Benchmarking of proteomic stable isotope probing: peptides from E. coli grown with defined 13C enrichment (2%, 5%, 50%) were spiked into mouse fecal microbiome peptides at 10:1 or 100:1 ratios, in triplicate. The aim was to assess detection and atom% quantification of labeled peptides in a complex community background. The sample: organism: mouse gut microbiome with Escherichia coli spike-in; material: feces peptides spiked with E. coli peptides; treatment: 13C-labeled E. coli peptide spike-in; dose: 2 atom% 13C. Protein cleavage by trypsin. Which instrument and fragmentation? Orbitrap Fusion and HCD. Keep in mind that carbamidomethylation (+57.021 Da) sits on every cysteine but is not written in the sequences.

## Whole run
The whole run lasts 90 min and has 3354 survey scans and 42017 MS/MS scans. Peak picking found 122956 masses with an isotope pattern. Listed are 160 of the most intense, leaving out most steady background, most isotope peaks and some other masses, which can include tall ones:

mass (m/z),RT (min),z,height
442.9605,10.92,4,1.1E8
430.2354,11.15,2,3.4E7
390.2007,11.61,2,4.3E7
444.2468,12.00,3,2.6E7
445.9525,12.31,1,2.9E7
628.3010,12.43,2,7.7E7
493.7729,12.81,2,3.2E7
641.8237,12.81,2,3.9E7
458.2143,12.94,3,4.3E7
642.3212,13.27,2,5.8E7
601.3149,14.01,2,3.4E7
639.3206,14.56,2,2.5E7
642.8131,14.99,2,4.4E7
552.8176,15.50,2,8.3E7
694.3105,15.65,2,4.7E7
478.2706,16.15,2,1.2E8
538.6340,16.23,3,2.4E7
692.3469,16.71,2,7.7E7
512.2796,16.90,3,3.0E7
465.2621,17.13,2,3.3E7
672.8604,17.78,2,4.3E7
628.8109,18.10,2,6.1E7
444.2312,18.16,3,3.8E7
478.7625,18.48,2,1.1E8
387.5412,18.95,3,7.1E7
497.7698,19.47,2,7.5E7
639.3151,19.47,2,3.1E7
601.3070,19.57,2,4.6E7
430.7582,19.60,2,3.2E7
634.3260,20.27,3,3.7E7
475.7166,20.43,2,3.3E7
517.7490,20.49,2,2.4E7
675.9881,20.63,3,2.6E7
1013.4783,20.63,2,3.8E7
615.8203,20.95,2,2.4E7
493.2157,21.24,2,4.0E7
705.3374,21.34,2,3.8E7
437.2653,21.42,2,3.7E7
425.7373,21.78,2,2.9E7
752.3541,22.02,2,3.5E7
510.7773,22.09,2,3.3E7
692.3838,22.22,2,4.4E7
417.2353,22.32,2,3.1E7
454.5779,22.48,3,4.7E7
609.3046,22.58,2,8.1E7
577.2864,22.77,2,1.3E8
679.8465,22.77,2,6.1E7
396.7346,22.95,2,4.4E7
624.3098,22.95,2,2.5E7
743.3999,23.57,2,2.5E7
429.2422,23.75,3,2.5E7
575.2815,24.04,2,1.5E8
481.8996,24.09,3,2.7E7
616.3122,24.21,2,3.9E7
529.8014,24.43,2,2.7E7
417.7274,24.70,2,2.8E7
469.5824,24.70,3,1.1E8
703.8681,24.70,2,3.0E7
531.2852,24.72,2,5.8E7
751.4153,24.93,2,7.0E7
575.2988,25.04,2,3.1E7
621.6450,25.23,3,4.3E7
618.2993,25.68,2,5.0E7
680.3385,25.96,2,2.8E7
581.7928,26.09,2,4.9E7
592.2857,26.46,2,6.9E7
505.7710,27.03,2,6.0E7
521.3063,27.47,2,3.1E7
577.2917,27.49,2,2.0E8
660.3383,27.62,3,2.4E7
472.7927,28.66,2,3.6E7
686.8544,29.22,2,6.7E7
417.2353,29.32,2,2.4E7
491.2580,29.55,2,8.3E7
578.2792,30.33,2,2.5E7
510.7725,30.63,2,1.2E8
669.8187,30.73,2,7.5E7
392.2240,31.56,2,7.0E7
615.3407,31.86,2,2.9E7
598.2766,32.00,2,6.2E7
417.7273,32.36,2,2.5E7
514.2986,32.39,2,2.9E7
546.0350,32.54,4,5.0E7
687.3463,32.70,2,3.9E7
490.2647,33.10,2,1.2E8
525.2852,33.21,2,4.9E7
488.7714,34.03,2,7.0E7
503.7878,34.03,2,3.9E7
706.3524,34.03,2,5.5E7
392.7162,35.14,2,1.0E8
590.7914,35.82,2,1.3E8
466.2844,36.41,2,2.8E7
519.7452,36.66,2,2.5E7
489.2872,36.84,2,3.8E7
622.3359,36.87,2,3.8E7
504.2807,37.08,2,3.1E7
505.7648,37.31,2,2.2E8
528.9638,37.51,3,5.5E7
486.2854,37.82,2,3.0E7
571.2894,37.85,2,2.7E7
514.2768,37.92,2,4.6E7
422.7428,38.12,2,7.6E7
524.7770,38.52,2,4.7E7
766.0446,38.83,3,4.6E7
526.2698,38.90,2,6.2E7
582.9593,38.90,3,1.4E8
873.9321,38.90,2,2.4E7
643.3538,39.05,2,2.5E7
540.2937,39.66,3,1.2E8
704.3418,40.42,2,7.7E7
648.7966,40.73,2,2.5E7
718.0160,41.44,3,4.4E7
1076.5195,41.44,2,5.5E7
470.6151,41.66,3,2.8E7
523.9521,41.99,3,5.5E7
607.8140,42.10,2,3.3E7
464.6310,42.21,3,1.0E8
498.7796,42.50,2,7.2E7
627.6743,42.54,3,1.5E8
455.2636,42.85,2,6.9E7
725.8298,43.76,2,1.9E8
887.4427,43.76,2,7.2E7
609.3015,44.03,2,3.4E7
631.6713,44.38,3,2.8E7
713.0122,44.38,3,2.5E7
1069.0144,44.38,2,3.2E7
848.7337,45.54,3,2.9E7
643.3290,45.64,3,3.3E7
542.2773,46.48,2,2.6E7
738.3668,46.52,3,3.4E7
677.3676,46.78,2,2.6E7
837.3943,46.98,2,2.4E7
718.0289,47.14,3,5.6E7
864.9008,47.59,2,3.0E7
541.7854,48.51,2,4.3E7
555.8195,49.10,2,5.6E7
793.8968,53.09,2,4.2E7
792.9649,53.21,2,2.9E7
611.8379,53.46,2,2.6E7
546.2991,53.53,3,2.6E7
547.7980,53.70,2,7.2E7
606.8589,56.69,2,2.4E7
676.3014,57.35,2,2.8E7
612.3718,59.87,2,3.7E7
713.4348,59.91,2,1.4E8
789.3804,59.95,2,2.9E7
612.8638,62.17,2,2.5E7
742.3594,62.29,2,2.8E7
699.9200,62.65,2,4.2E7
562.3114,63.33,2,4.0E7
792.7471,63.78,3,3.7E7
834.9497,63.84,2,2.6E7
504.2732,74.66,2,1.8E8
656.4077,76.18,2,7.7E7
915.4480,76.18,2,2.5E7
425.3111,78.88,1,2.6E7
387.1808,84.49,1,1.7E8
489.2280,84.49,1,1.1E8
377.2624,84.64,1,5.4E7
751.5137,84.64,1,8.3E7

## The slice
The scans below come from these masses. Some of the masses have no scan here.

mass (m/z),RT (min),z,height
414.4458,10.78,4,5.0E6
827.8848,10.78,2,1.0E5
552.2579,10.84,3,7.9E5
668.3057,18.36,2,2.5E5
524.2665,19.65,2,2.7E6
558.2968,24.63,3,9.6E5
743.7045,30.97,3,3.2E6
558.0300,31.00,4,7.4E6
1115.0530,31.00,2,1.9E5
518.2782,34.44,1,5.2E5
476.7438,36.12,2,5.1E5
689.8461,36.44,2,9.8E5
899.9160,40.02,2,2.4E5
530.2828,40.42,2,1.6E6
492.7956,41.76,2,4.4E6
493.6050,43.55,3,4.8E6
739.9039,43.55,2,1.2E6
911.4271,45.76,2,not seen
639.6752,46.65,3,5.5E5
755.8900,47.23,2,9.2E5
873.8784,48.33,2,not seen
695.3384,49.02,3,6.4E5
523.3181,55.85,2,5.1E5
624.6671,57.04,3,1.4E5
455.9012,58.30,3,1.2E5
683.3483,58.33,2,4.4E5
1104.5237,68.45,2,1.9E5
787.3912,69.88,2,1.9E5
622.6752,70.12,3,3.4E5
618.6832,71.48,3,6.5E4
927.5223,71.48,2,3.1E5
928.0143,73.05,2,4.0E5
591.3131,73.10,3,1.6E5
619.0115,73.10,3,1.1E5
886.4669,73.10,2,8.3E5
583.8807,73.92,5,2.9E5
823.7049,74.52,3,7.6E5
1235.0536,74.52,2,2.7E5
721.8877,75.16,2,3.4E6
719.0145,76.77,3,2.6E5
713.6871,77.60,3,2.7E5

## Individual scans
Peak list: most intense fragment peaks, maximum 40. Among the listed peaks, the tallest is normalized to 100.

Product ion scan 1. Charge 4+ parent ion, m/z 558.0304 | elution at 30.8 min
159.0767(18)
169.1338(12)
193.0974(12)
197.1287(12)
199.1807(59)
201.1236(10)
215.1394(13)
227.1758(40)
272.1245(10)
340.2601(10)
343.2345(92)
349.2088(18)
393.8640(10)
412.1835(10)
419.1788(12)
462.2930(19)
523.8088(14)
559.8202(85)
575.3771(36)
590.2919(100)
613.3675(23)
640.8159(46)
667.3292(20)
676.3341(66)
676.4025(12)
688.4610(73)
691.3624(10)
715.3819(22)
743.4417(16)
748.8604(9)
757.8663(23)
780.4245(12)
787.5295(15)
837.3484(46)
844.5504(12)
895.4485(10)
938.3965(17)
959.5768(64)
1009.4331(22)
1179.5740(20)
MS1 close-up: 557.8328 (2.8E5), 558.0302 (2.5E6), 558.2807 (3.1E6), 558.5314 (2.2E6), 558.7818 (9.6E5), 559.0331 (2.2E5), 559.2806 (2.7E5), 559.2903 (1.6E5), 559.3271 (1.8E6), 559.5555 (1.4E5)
Peptide: LLLTNCYATPSEDRHDPVK 90%
Peak labels: 590.2919 y10²⁺; 343.2345 y3; 676.3341 y12²⁺; 199.1807 a2; 640.8159 y11²⁺; 227.1758 b2; 757.8663 y13²⁺; 715.3819 b6; 667.3292 y12-H2O²⁺; 1179.5740 y10; 215.1394 internal LT; 169.1338 internal PV-CO; 197.1287 internal PV; 340.2601 b3; 393.8640 y10³⁺; 748.8604 y13-H2O²⁺

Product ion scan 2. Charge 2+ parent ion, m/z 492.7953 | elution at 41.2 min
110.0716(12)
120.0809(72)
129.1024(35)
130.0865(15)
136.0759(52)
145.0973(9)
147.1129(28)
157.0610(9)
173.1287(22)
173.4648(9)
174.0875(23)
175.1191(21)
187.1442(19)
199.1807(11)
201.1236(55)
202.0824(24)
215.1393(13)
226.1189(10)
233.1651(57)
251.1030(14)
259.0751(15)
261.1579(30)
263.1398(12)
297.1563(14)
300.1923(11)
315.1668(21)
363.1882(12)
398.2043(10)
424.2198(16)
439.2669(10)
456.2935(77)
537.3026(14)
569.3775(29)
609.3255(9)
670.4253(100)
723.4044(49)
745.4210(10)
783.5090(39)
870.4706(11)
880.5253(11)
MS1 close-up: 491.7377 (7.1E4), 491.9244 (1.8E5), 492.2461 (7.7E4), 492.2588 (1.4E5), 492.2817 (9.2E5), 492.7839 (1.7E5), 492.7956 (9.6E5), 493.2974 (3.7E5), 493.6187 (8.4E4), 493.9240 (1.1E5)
Peptide: NSLTLPALR 99%
Peak labels: 670.4253 y6; 456.2935 y4; 783.5090 y7; 569.3775 y5; 202.0824 b2; 174.0875 a2; 315.1668 b3; 175.1191 y1; 297.1563 b3-H2O; 439.2669 y4-NH3; 398.2043 b4-H2O; 609.3255 b6-NH3

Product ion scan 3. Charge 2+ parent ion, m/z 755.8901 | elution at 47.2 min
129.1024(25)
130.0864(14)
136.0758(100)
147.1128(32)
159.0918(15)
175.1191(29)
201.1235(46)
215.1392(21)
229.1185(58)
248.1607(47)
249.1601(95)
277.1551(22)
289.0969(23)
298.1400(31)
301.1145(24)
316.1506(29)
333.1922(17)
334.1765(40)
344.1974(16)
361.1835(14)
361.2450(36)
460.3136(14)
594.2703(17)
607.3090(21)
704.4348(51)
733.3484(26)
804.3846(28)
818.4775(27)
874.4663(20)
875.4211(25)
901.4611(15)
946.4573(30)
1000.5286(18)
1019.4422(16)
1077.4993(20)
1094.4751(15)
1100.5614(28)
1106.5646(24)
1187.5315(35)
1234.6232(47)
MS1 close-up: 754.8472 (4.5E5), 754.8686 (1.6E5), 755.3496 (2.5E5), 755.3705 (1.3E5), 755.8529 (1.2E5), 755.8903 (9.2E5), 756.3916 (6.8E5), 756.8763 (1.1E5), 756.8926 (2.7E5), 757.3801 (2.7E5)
Peptide: LYGACQNPFVITK 99%
Peak labels: 136.0758 Y immonium; 249.1601 a2; 704.4348 y6; 1234.6232 y11; 248.1607 y2; 334.1765 b3; 361.2450 y3; 147.1128 y1; 818.4775 y7; 129.1024 y1-H2O; 1106.5646 y9; 289.0969 internal CQ; 277.1551 b2; 215.1392 internal IT; 344.1974 internal PFV; 460.3136 y4; 130.0864 y1-NH3

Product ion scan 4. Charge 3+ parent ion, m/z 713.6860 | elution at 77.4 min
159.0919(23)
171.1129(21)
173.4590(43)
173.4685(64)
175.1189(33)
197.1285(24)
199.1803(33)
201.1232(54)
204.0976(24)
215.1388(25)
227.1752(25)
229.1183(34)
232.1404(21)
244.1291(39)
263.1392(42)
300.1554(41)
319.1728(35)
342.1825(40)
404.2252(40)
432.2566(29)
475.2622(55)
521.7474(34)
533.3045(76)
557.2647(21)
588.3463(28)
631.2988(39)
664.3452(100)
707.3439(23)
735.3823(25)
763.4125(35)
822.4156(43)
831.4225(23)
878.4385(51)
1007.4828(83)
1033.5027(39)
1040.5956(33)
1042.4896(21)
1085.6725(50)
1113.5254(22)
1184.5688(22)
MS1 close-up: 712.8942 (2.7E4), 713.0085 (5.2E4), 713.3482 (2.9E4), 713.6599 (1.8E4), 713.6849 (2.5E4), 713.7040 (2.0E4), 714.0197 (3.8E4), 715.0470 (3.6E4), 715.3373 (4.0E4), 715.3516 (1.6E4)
Peptide: ETDKPFLMAVEDVMTISGR 99%
Peak labels: 664.3452 y6; 1007.4828 y9; 533.3045 y5; 878.4385 y8; 300.1554 internal AVE; 1033.5027 b9; 319.1728 y3; 763.4125 y7; 175.1189 y1; 432.2566 y4; 831.4225 b7; 232.1404 y2

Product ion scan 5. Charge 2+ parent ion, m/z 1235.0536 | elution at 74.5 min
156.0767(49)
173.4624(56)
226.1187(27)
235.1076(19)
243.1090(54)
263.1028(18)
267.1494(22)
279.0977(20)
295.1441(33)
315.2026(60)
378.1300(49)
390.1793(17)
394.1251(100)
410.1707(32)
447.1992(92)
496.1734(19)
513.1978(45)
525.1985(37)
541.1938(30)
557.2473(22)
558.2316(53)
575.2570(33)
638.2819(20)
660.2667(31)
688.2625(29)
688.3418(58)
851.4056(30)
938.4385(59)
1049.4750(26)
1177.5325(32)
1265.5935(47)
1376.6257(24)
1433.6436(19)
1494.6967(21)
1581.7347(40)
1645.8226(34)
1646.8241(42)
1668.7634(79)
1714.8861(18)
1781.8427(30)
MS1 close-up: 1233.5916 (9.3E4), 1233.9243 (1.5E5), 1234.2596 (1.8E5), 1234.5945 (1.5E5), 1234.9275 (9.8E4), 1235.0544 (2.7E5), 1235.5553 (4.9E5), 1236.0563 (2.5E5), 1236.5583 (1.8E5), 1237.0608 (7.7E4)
Peptide: YDDFFLSSTQAQQSYLQGFSH 99%
Peak labels: 394.1251 b3; 447.1992 y4; 1668.7634 y15; 938.4385 y8; 688.3418 y6; 243.1090 y2; 558.2316 y5-NH3; 378.1300 internal DDF; 156.0767 y1; 1265.5935 y11; 513.1978 a4; 1581.7347 y14; 525.1985 internal DDFF; 295.1441 internal FF; 575.2570 y5; 1177.5325 y10-NH3; 410.1707 internal DFF; 660.2667 a5; 1781.8427 y16; 541.1938 b4; 851.4056 y7; 688.2625 b5; 1049.4750 y9-NH3; 1376.6257 y12-NH3; 557.2473 y5-H2O; 267.1494 internal FF-CO; 1494.6967 y13; 279.0977 b2; 235.1076 internal FS; 263.1028 internal DF; 390.1793 y3

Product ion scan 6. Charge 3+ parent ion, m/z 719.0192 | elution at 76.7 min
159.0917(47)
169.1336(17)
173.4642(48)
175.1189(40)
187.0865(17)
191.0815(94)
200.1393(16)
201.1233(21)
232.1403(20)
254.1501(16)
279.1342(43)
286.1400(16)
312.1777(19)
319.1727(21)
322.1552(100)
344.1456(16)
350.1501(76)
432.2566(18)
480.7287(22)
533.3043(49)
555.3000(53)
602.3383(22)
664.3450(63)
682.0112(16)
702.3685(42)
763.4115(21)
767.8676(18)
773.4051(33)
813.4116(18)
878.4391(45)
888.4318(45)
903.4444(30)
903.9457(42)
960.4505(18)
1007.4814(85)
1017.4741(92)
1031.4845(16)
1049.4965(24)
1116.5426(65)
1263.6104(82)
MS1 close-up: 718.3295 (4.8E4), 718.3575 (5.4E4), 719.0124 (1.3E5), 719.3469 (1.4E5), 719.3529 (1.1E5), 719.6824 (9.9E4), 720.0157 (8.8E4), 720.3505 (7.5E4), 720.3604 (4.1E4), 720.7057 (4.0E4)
Compared with scan 4, the neutral mass is about 16.00 Da heavier. The peaks in common include that scan's y2, y3, y4, y5, y6, y7, y8 and y9. Shifted by that mass: scan 4's b9 to 1049.4965.
Peptide: ETDKPFLM[+15.9949]AVEDVMTISGR 99%
Peak labels: 1007.4814 y9; 664.3450 y6; 533.3043 y5; 878.4391 y8; 175.1189 y1; 1049.4965 b9; 480.7287 b8-H2O²⁺; 319.1727 y3; 763.4115 y7; 232.1403 y2; 813.4116 b7-H2O; 432.2566 y4; 960.4505 b8-H2O; 1031.4845 b9-H2O; 344.1456 internal VED; 286.1400 b5²⁺

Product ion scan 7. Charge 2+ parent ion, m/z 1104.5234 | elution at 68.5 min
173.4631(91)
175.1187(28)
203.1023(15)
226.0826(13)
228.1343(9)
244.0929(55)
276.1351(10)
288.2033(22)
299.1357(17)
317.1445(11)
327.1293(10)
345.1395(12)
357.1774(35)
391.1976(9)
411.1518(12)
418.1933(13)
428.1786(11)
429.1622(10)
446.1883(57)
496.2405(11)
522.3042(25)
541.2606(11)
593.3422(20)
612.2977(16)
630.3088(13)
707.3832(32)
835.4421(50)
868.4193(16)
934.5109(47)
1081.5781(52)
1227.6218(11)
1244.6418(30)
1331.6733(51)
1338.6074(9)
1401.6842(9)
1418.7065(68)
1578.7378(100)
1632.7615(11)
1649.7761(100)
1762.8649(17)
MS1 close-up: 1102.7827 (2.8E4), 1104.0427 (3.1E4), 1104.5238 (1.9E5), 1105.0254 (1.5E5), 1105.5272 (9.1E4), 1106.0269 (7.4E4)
Peptide: TTNELACSSYFVQNASFLR 99%
Peak labels: 1649.7761 y14; 1578.7378 y13; 1418.7065 y12; 446.1883 b4; 244.0929 internal NE; 1081.5781 y9; 1331.6733 y11; 835.4421 y7; 934.5109 y8; 357.1774 internal NEL; 707.3832 y6; 1244.6418 y10; 175.1187 y1; 522.3042 y4; 288.2033 y2; 593.3422 y5; 1762.8649 y15; 299.1357 b3-H2O; 612.2977 b6-H2O; 203.1023 b2; 226.0826 internal NE-H2O; 630.3088 b6; 418.1933 a4; 345.1395 internal TNE; 317.1445 b3; 541.2606 b5-H2O; 428.1786 b4-H2O; 1227.6218 y10-NH3; 1632.7615 y14-NH3; 327.1293 internal TNE-H2O; 429.1622 b4-NH3; 228.1343 internal VQ; 1401.6842 y12-NH3

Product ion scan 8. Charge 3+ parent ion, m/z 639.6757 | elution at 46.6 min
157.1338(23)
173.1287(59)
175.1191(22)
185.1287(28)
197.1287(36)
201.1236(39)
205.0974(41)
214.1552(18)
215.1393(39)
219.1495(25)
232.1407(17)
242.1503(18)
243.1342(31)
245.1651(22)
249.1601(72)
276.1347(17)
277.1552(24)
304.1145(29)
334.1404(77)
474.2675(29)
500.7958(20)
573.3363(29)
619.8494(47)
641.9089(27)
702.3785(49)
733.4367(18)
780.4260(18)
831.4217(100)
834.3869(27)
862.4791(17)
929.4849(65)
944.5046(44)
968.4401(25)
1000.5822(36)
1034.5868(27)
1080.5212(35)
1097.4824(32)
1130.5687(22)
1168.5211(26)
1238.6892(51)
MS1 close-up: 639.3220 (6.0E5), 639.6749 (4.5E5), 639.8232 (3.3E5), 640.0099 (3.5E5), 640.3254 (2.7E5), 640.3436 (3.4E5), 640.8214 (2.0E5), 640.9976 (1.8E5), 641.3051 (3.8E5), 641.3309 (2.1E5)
Peptide: IYTSDVPVLPHYVGATGK 60%
Peak labels: 249.1601 a2; 929.4849 y9; 1238.6892 y12; 619.8494 y12²⁺; 277.1552 b2

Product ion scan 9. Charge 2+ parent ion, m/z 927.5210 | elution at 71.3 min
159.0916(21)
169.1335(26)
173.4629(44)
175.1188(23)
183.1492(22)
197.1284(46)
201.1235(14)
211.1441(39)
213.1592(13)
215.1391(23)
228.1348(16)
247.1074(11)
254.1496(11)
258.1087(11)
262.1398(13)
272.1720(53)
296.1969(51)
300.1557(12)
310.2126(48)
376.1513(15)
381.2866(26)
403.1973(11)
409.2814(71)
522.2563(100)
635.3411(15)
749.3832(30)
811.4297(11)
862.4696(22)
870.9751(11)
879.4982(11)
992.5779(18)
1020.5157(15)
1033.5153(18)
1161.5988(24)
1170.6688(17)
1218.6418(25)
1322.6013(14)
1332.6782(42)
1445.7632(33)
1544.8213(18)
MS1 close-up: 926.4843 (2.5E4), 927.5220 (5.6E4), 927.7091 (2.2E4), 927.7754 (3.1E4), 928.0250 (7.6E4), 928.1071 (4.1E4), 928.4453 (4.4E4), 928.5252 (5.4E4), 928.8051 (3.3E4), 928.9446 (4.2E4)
Peptide: IPVVLNGGEIVNLPYEK 99%
Peak labels: 409.2814 b4; 296.1969 internal PVV; 310.2126 b3; 1332.6782 y12; 211.1441 b2; 1445.7632 y13; 381.2866 a4; 1218.6418 y11; 183.1492 a2; 862.4696 y7; 992.5779 b10; 1544.8213 y14; 300.1557 internal GEI; 879.4982 b9; 870.9751 y16²⁺

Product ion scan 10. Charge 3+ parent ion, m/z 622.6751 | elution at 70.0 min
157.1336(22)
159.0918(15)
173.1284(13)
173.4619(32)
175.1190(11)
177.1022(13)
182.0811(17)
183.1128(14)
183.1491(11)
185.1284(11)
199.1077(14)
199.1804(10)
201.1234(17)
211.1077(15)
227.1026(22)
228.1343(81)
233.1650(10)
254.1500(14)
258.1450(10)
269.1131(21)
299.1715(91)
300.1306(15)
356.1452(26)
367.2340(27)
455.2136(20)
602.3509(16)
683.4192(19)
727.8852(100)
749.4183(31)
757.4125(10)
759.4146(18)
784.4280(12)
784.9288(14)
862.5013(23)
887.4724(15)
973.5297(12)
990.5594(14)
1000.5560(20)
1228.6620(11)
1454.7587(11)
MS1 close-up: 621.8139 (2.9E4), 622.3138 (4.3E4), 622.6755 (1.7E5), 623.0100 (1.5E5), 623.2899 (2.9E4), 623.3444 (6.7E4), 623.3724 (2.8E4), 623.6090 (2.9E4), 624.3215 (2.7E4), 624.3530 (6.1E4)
Peptide: LNALPEEVIQHTFNLK 90%
Peak labels: 727.8852 y12²⁺; 299.1715 b3; 228.1343 b2; 356.1452 internal PEE; 227.1026 internal PE; 157.1336 internal AL-CO; 455.2136 internal PEEV; 1000.5560 y8; 759.4146 y6; 887.4724 y7; 211.1077 b2-NH3; 199.1077 internal PE-CO; 784.9288 y13²⁺ isotope; 784.4280 y13²⁺; 185.1284 internal AL; 1228.6620 y10; 1454.7587 y12

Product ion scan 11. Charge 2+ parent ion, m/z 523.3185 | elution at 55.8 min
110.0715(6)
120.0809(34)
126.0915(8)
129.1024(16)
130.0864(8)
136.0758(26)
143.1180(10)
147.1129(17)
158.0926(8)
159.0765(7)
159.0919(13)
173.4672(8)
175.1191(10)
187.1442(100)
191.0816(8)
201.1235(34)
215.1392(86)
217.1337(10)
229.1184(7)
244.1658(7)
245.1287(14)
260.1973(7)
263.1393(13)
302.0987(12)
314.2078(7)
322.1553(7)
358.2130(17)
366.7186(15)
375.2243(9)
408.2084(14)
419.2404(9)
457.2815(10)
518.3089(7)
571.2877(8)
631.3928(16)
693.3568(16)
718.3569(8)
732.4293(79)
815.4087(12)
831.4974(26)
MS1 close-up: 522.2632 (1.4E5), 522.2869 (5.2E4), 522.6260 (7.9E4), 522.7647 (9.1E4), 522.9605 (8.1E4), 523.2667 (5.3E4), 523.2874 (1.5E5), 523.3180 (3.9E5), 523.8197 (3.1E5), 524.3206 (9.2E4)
Peptide: TLVPFLVEK 98%
Peak labels: 187.1442 a2; 215.1392 b2; 732.4293 y6; 201.1235 internal VE-CO; 120.0809 F immonium; 831.4974 y7; 147.1129 y1; 358.2130 internal PFL; 129.1024 y1-H2O; 366.7186 y6²⁺; 245.1287 internal PF; 457.2815 internal LVPF; 217.1337 internal PF-CO; 375.2243 y3; 130.0864 y1-NH3; 314.2078 b3; 229.1184 internal VE

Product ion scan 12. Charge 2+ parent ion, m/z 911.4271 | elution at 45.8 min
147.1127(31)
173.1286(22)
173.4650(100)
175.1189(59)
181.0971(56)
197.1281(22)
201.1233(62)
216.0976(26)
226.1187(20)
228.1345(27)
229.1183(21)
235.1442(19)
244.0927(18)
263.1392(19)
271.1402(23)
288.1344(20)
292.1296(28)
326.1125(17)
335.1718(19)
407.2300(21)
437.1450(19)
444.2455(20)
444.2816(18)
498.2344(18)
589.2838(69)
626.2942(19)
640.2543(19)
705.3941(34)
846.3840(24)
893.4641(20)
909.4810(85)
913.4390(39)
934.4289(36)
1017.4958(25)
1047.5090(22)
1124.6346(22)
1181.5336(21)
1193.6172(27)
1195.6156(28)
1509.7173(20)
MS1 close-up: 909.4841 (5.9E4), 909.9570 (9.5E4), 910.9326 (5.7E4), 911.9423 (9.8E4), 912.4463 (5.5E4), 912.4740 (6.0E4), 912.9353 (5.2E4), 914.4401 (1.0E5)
Peptide: NGVGEALTAYAADPTDEK 90%
Peak labels: 589.2838 y5; 147.1127 y1; 846.3840 y8; 271.1402 b3; 1047.5090 b11; 1181.5336 y11

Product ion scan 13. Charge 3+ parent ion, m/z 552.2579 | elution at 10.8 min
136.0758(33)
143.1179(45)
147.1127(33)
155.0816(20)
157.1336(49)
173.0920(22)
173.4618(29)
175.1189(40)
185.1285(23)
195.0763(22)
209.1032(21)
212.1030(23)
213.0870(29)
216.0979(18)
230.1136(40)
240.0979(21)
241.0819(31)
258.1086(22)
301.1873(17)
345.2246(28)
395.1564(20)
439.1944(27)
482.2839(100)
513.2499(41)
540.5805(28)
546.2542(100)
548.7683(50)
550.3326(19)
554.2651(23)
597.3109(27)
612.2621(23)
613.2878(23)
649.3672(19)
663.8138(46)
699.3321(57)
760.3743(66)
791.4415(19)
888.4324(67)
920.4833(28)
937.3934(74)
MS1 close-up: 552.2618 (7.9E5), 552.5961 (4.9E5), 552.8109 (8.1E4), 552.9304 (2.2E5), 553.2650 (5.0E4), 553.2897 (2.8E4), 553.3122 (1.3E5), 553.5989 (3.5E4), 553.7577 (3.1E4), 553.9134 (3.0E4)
Peptide: QEATEAHQYDHGLR 99%
Peak labels: 482.2839 y4; 546.2542 precursor-H2O³⁺; 888.4324 y7; 760.3743 y6; 699.3321 y12²⁺; 548.7683 y9²⁺; 663.8138 y11²⁺; 513.2499 y8²⁺; 230.1136 a2; 175.1189 y1; 136.0758 Y immonium; 241.0819 b2-NH3; 345.2246 y3; 439.1944 b8-H2O²⁺; 597.3109 y5; 613.2878 y10²⁺; 612.2621 b6-H2O; 258.1086 b2; 173.0920 internal AT; 240.0979 b2-H2O; 209.1032 internal AH; 155.0816 internal AT-H2O

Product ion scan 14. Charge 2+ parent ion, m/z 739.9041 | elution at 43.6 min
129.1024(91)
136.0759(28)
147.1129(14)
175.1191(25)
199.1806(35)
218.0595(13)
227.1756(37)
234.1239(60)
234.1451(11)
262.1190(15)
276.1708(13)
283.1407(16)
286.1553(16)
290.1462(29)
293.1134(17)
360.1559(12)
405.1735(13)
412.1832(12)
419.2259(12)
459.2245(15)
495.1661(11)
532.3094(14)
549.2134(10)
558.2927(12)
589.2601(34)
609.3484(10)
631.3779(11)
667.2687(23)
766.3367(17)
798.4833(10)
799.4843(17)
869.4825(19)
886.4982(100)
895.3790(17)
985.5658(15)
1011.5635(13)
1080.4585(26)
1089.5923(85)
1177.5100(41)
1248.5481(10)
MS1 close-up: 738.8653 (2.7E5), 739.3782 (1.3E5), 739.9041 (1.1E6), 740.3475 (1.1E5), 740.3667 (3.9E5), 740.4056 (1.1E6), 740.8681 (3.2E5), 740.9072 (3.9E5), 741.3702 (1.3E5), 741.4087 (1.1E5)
Peptide: NFKPDFVVLNASK 99%
Peak labels: 129.1024 y1-H2O; 1089.5923 y10; 234.1239 a2; 262.1190 b2; 459.2245 internal PDFV; 147.1129 y1; 532.3094 y5; 419.2259 y4; 360.1559 internal PDF; 558.2927 internal PDFVV; 234.1451 y2; 631.3779 y6; 609.3484 y11²⁺

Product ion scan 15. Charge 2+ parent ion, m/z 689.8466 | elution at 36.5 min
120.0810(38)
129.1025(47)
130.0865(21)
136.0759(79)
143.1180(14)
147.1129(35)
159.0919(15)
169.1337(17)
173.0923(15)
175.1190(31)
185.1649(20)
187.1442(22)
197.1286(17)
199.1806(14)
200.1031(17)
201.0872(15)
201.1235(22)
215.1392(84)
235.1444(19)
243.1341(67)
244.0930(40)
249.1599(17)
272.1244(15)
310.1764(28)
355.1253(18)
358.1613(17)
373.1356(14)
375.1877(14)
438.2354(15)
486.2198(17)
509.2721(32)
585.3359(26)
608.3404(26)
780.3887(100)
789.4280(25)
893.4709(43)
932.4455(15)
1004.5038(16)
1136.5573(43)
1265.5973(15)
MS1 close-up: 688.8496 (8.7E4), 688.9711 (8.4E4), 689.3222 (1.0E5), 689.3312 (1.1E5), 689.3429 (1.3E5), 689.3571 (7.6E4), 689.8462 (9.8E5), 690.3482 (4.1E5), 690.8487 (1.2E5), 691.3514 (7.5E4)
Peptide: IEDQLGDVAQYK 99%
Peak labels: 780.3887 y7; 215.1392 a2; 136.0759 Y immonium; 243.1341 b2; 129.1025 y1-H2O; 893.4709 y8; 1136.5573 y10; 244.0930 internal DQ; 147.1129 y1; 509.2721 y4; 310.1764 y2; 608.3404 y5; 130.0865 y1-NH3; 355.1253 internal EDQ-H2O; 358.1613 b3; 200.1031 internal AQ; 486.2198 b4; 1004.5038 y9-NH3; 438.2354 y3; 1265.5973 y11; 272.1244 internal GDV; 373.1356 internal EDQ

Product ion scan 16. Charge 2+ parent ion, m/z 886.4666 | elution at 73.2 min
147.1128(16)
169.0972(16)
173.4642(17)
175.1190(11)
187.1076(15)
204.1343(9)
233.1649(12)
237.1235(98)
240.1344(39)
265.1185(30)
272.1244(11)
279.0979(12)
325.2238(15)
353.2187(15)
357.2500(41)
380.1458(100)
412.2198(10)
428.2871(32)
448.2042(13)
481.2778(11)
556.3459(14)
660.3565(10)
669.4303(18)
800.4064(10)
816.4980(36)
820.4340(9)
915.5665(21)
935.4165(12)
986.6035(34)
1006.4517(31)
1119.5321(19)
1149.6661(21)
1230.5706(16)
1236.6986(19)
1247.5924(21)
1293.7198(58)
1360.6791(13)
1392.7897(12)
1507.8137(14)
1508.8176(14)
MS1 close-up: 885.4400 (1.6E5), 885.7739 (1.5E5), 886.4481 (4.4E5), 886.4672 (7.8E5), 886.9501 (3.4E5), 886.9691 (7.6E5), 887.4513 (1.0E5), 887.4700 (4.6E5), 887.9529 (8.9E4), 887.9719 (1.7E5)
Peptide: TAPAAIKIACDLVDEGK 90%
Peak labels: 1006.4517 y9; 1119.5321 y10; 147.1128 y1; 187.1076 y2-NH3; 448.2042 y4; 935.4165 y8; 412.2198 b5; 660.3565 y6; 204.1343 y2

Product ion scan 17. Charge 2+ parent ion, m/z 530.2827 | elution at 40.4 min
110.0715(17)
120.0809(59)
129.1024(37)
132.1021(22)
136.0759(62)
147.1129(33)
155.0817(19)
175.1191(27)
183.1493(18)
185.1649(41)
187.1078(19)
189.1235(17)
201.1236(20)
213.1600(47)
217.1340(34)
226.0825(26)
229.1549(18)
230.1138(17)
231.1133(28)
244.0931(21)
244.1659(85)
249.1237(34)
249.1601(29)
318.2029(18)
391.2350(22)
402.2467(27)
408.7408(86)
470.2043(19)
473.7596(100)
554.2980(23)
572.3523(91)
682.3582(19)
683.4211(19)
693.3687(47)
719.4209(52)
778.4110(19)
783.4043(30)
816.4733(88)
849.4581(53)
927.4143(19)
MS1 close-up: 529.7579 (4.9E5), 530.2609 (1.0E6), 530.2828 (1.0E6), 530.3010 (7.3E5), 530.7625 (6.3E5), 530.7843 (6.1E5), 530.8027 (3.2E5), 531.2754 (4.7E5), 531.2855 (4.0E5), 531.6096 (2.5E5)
Peptide: ENPFGIQVR 99%
Peak labels: 572.3523 y5; 816.4733 y7; 408.7408 y7²⁺; 120.0809 F immonium; 719.4209 y6; 402.2467 y3; 175.1191 y1; 226.0825 b2-H2O; 244.0931 b2; 470.2043 b4-H2O

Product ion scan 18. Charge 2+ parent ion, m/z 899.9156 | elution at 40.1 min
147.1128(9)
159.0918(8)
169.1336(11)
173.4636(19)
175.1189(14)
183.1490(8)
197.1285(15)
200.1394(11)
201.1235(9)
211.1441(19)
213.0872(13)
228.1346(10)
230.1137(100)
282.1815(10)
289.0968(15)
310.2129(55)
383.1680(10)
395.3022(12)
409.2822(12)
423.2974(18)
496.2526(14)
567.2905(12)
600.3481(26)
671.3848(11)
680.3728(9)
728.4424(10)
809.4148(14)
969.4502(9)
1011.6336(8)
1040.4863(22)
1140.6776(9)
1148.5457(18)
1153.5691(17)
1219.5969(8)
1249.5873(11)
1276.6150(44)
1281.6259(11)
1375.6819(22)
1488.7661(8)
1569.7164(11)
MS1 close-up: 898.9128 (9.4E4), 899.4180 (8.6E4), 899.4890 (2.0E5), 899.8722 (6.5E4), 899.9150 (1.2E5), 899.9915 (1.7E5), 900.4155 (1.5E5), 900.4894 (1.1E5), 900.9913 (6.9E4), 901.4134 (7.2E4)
Peptide: SASHIALECALQCQPN 99%
Peak labels: 230.1137 y2; 1040.4863 b10; 1153.5691 b11; 496.2526 b5; 809.4148 b8; 213.0872 y2-NH3; 567.2905 b6; 1569.7164 b14; 1281.6259 b12; 383.1680 b4; 680.3728 b7; 969.4502 b9

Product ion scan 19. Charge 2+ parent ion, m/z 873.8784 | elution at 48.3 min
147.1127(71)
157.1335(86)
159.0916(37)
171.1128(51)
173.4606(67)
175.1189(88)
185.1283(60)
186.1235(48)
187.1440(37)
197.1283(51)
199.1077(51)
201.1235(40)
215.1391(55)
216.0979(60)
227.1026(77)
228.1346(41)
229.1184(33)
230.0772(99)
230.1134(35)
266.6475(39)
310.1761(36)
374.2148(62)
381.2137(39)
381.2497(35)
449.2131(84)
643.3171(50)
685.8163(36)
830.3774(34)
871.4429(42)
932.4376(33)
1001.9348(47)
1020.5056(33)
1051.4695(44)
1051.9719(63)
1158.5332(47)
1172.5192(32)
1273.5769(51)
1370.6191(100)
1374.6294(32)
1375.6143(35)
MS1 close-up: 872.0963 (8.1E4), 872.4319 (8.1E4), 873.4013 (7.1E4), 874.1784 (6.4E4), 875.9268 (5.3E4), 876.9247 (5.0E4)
Peptide: DNFPTEEEQFEAYK 99%
Peak labels: 1370.6191 y11; 230.0772 b2; 147.1127 y1; 1273.5769 y10; 381.2137 y3; 310.1761 y2; 685.8163 y11²⁺; 1172.5192 y9

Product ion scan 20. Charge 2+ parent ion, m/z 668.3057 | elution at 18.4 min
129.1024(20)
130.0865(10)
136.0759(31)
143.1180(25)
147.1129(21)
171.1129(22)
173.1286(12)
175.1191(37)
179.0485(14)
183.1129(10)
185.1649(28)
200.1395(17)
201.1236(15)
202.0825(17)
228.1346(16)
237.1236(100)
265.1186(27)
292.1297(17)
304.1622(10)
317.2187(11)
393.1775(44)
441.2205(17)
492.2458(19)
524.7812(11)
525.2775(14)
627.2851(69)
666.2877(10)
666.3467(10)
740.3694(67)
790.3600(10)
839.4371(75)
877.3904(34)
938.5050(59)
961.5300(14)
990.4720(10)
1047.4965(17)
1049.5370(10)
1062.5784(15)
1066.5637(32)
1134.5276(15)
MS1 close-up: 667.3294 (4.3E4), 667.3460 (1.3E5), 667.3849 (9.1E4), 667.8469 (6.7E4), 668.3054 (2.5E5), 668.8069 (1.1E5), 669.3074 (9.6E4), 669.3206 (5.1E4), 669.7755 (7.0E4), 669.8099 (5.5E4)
Peptide: SNSGLSDEEIER 90%
Peak labels: 175.1191 y1; 877.3904 y7; 1047.4965 y9; 202.0825 b2; 1134.5276 y10; 304.1622 y2; 790.3600 y6; 990.4720 y8

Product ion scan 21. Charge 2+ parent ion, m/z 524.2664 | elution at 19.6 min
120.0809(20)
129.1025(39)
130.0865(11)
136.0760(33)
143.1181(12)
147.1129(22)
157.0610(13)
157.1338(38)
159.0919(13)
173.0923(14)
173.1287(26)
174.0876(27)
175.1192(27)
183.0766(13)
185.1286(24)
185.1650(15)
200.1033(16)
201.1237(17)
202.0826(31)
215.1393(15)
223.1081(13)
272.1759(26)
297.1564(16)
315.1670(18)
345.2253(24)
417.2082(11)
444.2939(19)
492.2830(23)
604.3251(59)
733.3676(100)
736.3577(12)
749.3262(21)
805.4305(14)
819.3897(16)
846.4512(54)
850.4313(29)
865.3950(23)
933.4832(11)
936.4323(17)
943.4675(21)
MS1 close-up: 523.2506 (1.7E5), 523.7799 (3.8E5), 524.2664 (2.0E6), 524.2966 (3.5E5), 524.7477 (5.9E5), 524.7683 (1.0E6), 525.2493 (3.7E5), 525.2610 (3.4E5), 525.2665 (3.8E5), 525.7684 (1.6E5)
Peptide: NSLECVAVR 99%
Peak labels: 733.3676 y6; 604.3251 y5; 846.4512 y7; 202.0826 b2; 175.1192 y1; 174.0876 a2; 173.1287 internal SL-CO; 345.2253 y3; 444.2939 y4; 315.1670 b3; 201.1237 internal SL; 297.1564 b3-H2O; 933.4832 y8

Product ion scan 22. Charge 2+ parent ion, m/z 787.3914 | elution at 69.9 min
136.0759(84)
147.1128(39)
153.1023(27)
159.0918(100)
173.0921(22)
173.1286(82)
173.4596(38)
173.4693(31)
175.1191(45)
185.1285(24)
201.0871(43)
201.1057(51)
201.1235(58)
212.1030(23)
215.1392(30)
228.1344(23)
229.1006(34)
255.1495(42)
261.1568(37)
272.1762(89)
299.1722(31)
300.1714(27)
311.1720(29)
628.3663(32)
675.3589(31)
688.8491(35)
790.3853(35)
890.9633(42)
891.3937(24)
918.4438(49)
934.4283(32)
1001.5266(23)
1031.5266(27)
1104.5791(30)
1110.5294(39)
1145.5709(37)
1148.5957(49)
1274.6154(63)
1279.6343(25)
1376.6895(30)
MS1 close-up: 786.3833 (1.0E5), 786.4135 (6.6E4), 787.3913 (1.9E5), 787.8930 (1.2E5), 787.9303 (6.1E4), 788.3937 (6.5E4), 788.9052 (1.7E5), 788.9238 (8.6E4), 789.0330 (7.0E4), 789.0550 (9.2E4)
Peptide: WLENLQDWNLSR 99%
Peak labels: 159.0918 W immonium; 272.1762 a2; 1274.6154 y10; 918.4438 y7; 175.1191 y1; 1145.5709 y9; 790.3853 y6; 675.3589 y5; 300.1714 b2; 1031.5266 y8

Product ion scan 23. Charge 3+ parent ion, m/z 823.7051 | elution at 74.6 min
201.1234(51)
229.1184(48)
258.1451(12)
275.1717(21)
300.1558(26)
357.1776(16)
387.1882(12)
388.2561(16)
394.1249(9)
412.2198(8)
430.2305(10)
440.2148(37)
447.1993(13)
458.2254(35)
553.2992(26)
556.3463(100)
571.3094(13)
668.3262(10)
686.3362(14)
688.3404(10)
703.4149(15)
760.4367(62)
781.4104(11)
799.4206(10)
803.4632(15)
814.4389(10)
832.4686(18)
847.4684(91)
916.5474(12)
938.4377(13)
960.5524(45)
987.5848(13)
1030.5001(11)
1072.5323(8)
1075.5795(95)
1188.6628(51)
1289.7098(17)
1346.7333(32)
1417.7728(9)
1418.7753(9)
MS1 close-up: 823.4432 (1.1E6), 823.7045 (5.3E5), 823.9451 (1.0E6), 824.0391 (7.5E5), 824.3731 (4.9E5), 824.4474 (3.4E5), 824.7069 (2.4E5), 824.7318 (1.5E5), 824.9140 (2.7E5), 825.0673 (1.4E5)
Same neutral mass as scan 5, in a different charge state and at about the same time. Shared peaks include scan 5's b3, y4, y6 and y8.
Peptide: YDDFFLSSTQAQQSYLQGFSH 60%
Peak labels: 447.1993 y4; 938.4377 y8; 688.3404 y6; 394.1249 b3

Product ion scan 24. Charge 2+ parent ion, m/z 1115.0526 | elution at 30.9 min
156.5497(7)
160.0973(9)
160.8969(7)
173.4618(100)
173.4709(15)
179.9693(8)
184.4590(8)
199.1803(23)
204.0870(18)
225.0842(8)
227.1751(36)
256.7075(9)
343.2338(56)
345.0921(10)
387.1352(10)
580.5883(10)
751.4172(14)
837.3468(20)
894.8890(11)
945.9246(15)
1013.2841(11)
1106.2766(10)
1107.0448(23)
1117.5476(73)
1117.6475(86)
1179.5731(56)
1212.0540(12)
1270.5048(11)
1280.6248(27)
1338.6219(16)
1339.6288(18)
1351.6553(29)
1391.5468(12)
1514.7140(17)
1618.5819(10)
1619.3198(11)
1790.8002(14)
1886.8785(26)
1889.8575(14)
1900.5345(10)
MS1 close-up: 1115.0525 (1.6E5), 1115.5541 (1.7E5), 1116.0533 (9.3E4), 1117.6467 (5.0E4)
Same neutral mass as scan 1, at another charge and at about the same time. Recurring here: that scan's b2, y3 and y10.
Peptide: LLLTNCYATPSEDRHDPVK 99%
Peak labels: 343.2338 y3; 1179.5731 y10; 227.1751 b2; 1351.6553 y12; 1280.6248 y11; 1886.8785 b16; 199.1803 a2; 1514.7140 y13; 751.4172 y6; 1889.8575 y16; 894.8890 y15²⁺

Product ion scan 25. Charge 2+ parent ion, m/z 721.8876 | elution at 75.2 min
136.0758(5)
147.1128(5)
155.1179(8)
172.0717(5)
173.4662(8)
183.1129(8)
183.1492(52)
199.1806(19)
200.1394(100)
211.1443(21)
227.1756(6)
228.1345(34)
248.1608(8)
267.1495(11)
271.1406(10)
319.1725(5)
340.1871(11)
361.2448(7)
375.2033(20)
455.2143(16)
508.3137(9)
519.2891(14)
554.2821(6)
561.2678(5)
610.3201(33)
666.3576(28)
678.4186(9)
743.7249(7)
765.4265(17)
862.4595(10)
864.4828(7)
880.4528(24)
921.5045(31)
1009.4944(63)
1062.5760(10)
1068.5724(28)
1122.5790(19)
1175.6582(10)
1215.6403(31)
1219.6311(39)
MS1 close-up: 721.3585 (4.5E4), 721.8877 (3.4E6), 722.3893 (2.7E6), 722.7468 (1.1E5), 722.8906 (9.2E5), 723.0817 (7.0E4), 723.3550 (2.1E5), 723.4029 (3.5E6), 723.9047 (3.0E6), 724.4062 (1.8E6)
Peptide: NIFFGGEGLFLTK 99%
Peak labels: 200.1394 a2; 228.1345 b2; 921.5045 y9; 1215.6403 y11; 1068.5724 y10; 375.2033 b3; 508.3137 y4; 678.4186 y6; 248.1608 y2; 361.2448 y3; 864.4828 y8; 147.1128 y1

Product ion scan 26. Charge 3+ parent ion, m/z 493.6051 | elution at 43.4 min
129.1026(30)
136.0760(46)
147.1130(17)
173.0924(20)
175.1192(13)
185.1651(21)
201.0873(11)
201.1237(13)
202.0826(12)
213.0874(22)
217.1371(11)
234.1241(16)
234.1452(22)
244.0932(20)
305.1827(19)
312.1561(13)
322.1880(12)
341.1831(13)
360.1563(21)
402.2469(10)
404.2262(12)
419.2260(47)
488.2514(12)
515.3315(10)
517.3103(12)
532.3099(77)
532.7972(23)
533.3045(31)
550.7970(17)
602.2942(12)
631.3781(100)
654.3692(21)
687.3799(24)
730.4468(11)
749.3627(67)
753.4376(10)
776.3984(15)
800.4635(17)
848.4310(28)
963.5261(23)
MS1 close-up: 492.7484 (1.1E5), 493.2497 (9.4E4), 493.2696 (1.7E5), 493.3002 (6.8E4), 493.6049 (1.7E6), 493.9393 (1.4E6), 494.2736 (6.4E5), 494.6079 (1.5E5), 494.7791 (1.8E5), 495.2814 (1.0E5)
Same neutral mass as scan 14, at another charge and at about the same time. The peaks in common include scan 14's y1, y2, y4, y5 and y6.
Peptide: NFKPDFVVLNASK 99%
Peak labels: 631.3781 y6; 532.3099 y5; 749.3627 b6; 419.2260 y4; 129.1026 y1-H2O; 848.4310 b7; 213.0874 internal PD; 234.1452 y2; 360.1563 internal PDF; 305.1827 y3; 147.1130 y1; 234.1241 a2; 341.1831 internal KPD; 602.2942 b5; 488.2514 internal FKPD; 730.4468 y7

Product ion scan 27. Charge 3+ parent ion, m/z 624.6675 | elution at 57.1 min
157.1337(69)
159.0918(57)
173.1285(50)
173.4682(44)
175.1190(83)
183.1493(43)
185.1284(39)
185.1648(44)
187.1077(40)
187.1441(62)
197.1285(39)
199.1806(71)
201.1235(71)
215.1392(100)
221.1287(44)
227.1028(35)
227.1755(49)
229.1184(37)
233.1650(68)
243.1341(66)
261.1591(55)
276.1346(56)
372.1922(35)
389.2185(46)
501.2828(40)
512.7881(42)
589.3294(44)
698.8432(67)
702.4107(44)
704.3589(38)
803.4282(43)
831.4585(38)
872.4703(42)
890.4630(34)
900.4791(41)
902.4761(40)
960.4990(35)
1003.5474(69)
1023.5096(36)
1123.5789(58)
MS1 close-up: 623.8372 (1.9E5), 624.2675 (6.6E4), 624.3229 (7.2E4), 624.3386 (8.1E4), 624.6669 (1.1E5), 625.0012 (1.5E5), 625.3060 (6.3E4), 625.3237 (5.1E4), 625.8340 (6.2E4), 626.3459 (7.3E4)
Peptide: GAKPFPVSQEEIDSVLR 90%
Peak labels: 175.1190 y1; 702.4107 y6; 589.3294 y5; 872.4703 y15²⁺; 501.2828 b5; 831.4585 y7; 960.4990 y8

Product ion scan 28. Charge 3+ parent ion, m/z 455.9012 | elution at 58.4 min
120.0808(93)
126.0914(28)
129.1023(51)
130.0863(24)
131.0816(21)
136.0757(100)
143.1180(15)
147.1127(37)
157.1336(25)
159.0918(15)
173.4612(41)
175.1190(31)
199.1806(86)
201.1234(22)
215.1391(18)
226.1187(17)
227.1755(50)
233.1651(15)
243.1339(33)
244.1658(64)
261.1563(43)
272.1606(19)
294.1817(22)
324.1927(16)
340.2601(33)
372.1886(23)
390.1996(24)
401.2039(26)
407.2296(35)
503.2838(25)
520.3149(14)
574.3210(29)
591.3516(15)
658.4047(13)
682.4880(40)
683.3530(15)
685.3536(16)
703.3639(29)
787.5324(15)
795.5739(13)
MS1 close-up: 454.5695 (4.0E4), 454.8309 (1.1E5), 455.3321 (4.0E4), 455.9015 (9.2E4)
Peptide: SALEYVEALENK 98%
Peak labels: 136.0757 Y immonium; 244.1658 a3; 129.1023 y1-H2O; 261.1563 y2; 147.1127 y1; 574.3210 y5; 703.3639 y6; 401.2039 b4; 503.2838 y4; 390.1996 y3; 130.0863 y1-NH3; 372.1886 y3-H2O; 131.0816 y2²⁺; 272.1606 b3; 685.3536 y6-H2O; 683.3530 precursor²⁺

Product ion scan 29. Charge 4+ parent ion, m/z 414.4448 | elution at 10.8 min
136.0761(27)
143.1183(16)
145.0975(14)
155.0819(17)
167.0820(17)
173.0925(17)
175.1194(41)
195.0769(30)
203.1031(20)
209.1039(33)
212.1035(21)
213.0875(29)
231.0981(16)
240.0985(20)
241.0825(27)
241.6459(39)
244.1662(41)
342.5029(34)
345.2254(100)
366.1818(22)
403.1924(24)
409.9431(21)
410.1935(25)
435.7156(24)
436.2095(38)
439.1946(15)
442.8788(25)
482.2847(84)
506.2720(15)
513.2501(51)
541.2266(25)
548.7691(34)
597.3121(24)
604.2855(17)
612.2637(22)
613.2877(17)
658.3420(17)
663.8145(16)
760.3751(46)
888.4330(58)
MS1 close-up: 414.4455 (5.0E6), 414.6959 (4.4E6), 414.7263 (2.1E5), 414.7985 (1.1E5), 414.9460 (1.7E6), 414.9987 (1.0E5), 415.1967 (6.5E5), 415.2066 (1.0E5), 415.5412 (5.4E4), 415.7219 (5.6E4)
Same neutral mass as scan 13, in a different charge state and at about the same time. Recurring here: scan 13's y4, y5, y6, y7, y8²⁺, y9²⁺, y10²⁺ and y11²⁺.
Peptide: QEATEAHQYDHGLR 99%
Peak labels: 345.2254 y3; 482.2847 y4; 888.4330 y7; 513.2501 y8²⁺; 760.3751 y6; 175.1194 y1; 241.6459 y4²⁺; 436.2095 y7-NH3²⁺; 342.5029 y8³⁺; 548.7691 y9²⁺; 209.1039 internal AH; 213.0875 internal TE-H2O; 241.0825 b2-NH3; 136.0761 Y immonium; 541.2266 b5-H2O; 410.1935 precursor-NH3⁴⁺; 442.8788 y11³⁺; 435.7156 y7-H2O²⁺; 597.3121 y5; 366.1818 y9³⁺; 612.2637 b6-H2O; 409.9431 precursor-H2O⁴⁺; 203.1031 internal TE-CO; 240.0985 b2-H2O; 613.2877 y10²⁺; 604.2855 y10-H2O²⁺; 173.0925 internal AT; 155.0819 internal AT-H2O; 231.0981 internal TE; 663.8145 y11²⁺; 439.1946 b8-H2O²⁺; 145.0975 internal AT-CO

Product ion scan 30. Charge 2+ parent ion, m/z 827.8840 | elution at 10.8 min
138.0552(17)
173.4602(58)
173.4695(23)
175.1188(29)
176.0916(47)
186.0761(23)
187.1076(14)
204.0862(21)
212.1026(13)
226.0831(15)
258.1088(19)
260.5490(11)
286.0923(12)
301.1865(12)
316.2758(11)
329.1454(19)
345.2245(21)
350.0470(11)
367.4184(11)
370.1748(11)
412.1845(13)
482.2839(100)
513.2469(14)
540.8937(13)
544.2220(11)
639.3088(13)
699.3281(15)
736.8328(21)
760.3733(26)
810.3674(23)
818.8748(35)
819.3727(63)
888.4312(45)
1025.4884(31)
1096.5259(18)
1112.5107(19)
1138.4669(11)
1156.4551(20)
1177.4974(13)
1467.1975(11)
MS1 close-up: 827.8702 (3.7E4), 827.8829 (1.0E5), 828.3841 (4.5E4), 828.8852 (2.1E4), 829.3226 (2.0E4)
The same neutral mass as scan 13, at another charge and at about the same time. Recurring here: scan 13's b2, y1, y3, y4, y6, y7, y8²⁺ and y12²⁺.
Peptide: QEATEAHQYDHGLR 99%
Peak labels: 482.2839 y4; 819.3727 precursor-NH3²⁺; 888.4312 y7; 818.8748 precursor-H2O²⁺; 1025.4884 y8; 175.1188 y1; 760.3733 y6; 345.2245 y3; 1156.4551 b10-NH3; 258.1088 b2; 329.1454 b3; 1096.5259 y9; 699.3281 y12²⁺; 513.2469 y8²⁺; 412.1845 b4-H2O

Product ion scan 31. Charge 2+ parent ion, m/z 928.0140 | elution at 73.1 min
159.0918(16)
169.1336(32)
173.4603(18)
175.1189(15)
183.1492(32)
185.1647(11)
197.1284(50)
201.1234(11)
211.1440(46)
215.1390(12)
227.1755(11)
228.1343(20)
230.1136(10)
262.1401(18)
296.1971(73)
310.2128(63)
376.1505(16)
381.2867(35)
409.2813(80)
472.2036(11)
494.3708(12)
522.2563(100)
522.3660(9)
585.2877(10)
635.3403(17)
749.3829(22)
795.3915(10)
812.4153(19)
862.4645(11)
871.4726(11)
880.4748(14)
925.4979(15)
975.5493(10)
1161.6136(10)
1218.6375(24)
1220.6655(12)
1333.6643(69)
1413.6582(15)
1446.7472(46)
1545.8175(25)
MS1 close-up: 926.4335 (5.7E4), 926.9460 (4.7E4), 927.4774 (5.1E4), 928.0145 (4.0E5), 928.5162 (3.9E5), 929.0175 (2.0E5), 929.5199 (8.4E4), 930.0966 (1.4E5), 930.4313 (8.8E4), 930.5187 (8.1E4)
Against scan 9, the neutral mass is about 0.99 Da heavier. Recurring here: scan 9's b2, b3, b4, y7 and y11. Moved by the same mass, divided by the ion's charge: that scan's b9 to 880.4748, y12 to 1333.6643, y13 to 1446.7472, y14 to 1545.8175, y16²⁺ to 871.4726.
Peptide: IPVVLN[+0.9840]GGEIVNLPYEK 99%
Peak labels: 409.2813 b4; 296.1971 internal PVV; 1333.6643 y12; 310.2128 b3; 197.1284 internal PV; 211.1440 b2; 1446.7472 y13; 381.2867 a4; 183.1492 a2; 169.1336 internal PV-CO; 1545.8175 y14; 1218.6375 y11; 228.1343 internal NL; 880.4748 b9; 494.3708 a5; 862.4645 y7; 871.4726 y16²⁺; 1161.6136 y10; 975.5493 y8; 522.3660 b5

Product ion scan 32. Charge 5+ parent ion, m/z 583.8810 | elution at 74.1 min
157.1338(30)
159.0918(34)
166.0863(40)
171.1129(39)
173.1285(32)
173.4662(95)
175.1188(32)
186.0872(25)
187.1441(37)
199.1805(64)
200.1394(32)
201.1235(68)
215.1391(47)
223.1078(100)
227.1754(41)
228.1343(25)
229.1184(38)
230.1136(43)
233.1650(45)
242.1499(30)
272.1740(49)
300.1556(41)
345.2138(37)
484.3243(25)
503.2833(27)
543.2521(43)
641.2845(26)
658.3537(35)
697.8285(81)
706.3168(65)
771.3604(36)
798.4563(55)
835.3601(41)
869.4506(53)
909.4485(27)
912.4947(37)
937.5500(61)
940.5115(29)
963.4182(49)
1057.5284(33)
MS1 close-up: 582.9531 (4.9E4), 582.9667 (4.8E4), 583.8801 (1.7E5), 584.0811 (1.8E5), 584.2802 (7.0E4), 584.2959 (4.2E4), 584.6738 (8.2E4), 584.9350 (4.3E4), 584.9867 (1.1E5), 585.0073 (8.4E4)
Peptide: AREEGYEQIANLFLETAHNEMNHAK 90%
Peak labels: 697.8285 y12²⁺; 201.1235 y2-NH3; 706.3168 b6; 963.4182 b8; 543.2521 b5; 835.3601 b7; 771.3604 y13²⁺; 200.1394 y2-H2O; 503.2833 internal LFLE; 641.2845 y11²⁺

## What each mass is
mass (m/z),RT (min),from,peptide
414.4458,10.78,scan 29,QEATEAHQYDHGLR
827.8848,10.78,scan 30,QEATEAHQYDHGLR
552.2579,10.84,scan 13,QEATEAHQYDHGLR
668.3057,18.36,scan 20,SNSGLSDEEIER
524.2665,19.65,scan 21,NSLECVAVR
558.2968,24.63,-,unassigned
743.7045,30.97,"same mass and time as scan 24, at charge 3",LLLTNCYATPSEDRHDPVK
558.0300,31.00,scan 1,LLLTNCYATPSEDRHDPVK
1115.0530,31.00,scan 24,LLLTNCYATPSEDRHDPVK
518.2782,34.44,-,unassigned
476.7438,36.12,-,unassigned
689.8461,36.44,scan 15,IEDQLGDVAQYK
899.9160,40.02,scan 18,SASHIALECALQCQPN
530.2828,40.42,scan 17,ENPFGIQVR
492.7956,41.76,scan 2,NSLTLPALR
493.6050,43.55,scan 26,NFKPDFVVLNASK
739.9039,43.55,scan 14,NFKPDFVVLNASK
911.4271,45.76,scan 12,NGVGEALTAYAADPTDEK
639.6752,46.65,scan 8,IYTSDVPVLPHYVGATGK (uncertain)
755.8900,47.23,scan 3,LYGACQNPFVITK
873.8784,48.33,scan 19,DNFPTEEEQFEAYK
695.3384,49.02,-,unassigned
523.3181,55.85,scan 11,TLVPFLVEK
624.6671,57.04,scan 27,GAKPFPVSQEEIDSVLR
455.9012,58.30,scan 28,SALEYVEALENK
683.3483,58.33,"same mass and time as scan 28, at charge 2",SALEYVEALENK
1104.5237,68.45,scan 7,TTNELACSSYFVQNASFLR
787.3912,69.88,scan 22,WLENLQDWNLSR
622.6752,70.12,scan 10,LNALPEEVIQHTFNLK
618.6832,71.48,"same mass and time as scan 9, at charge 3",IPVVLNGGEIVNLPYEK
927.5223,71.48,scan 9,IPVVLNGGEIVNLPYEK
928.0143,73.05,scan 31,IPVVLN[+0.9840]GGEIVNLPYEK
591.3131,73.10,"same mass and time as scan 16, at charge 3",TAPAAIKIACDLVDEGK
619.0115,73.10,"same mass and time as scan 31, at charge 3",IPVVLN[+0.9840]GGEIVNLPYEK
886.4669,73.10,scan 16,TAPAAIKIACDLVDEGK
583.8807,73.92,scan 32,AREEGYEQIANLFLETAHNEMNHAK
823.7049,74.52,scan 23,YDDFFLSSTQAQQSYLQGFSH (uncertain)
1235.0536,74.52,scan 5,YDDFFLSSTQAQQSYLQGFSH
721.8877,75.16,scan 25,NIFFGGEGLFLTK
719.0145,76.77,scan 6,ETDKPFLM[+15.9949]AVEDVMTISGR
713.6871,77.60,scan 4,ETDKPFLMAVEDVMTISGR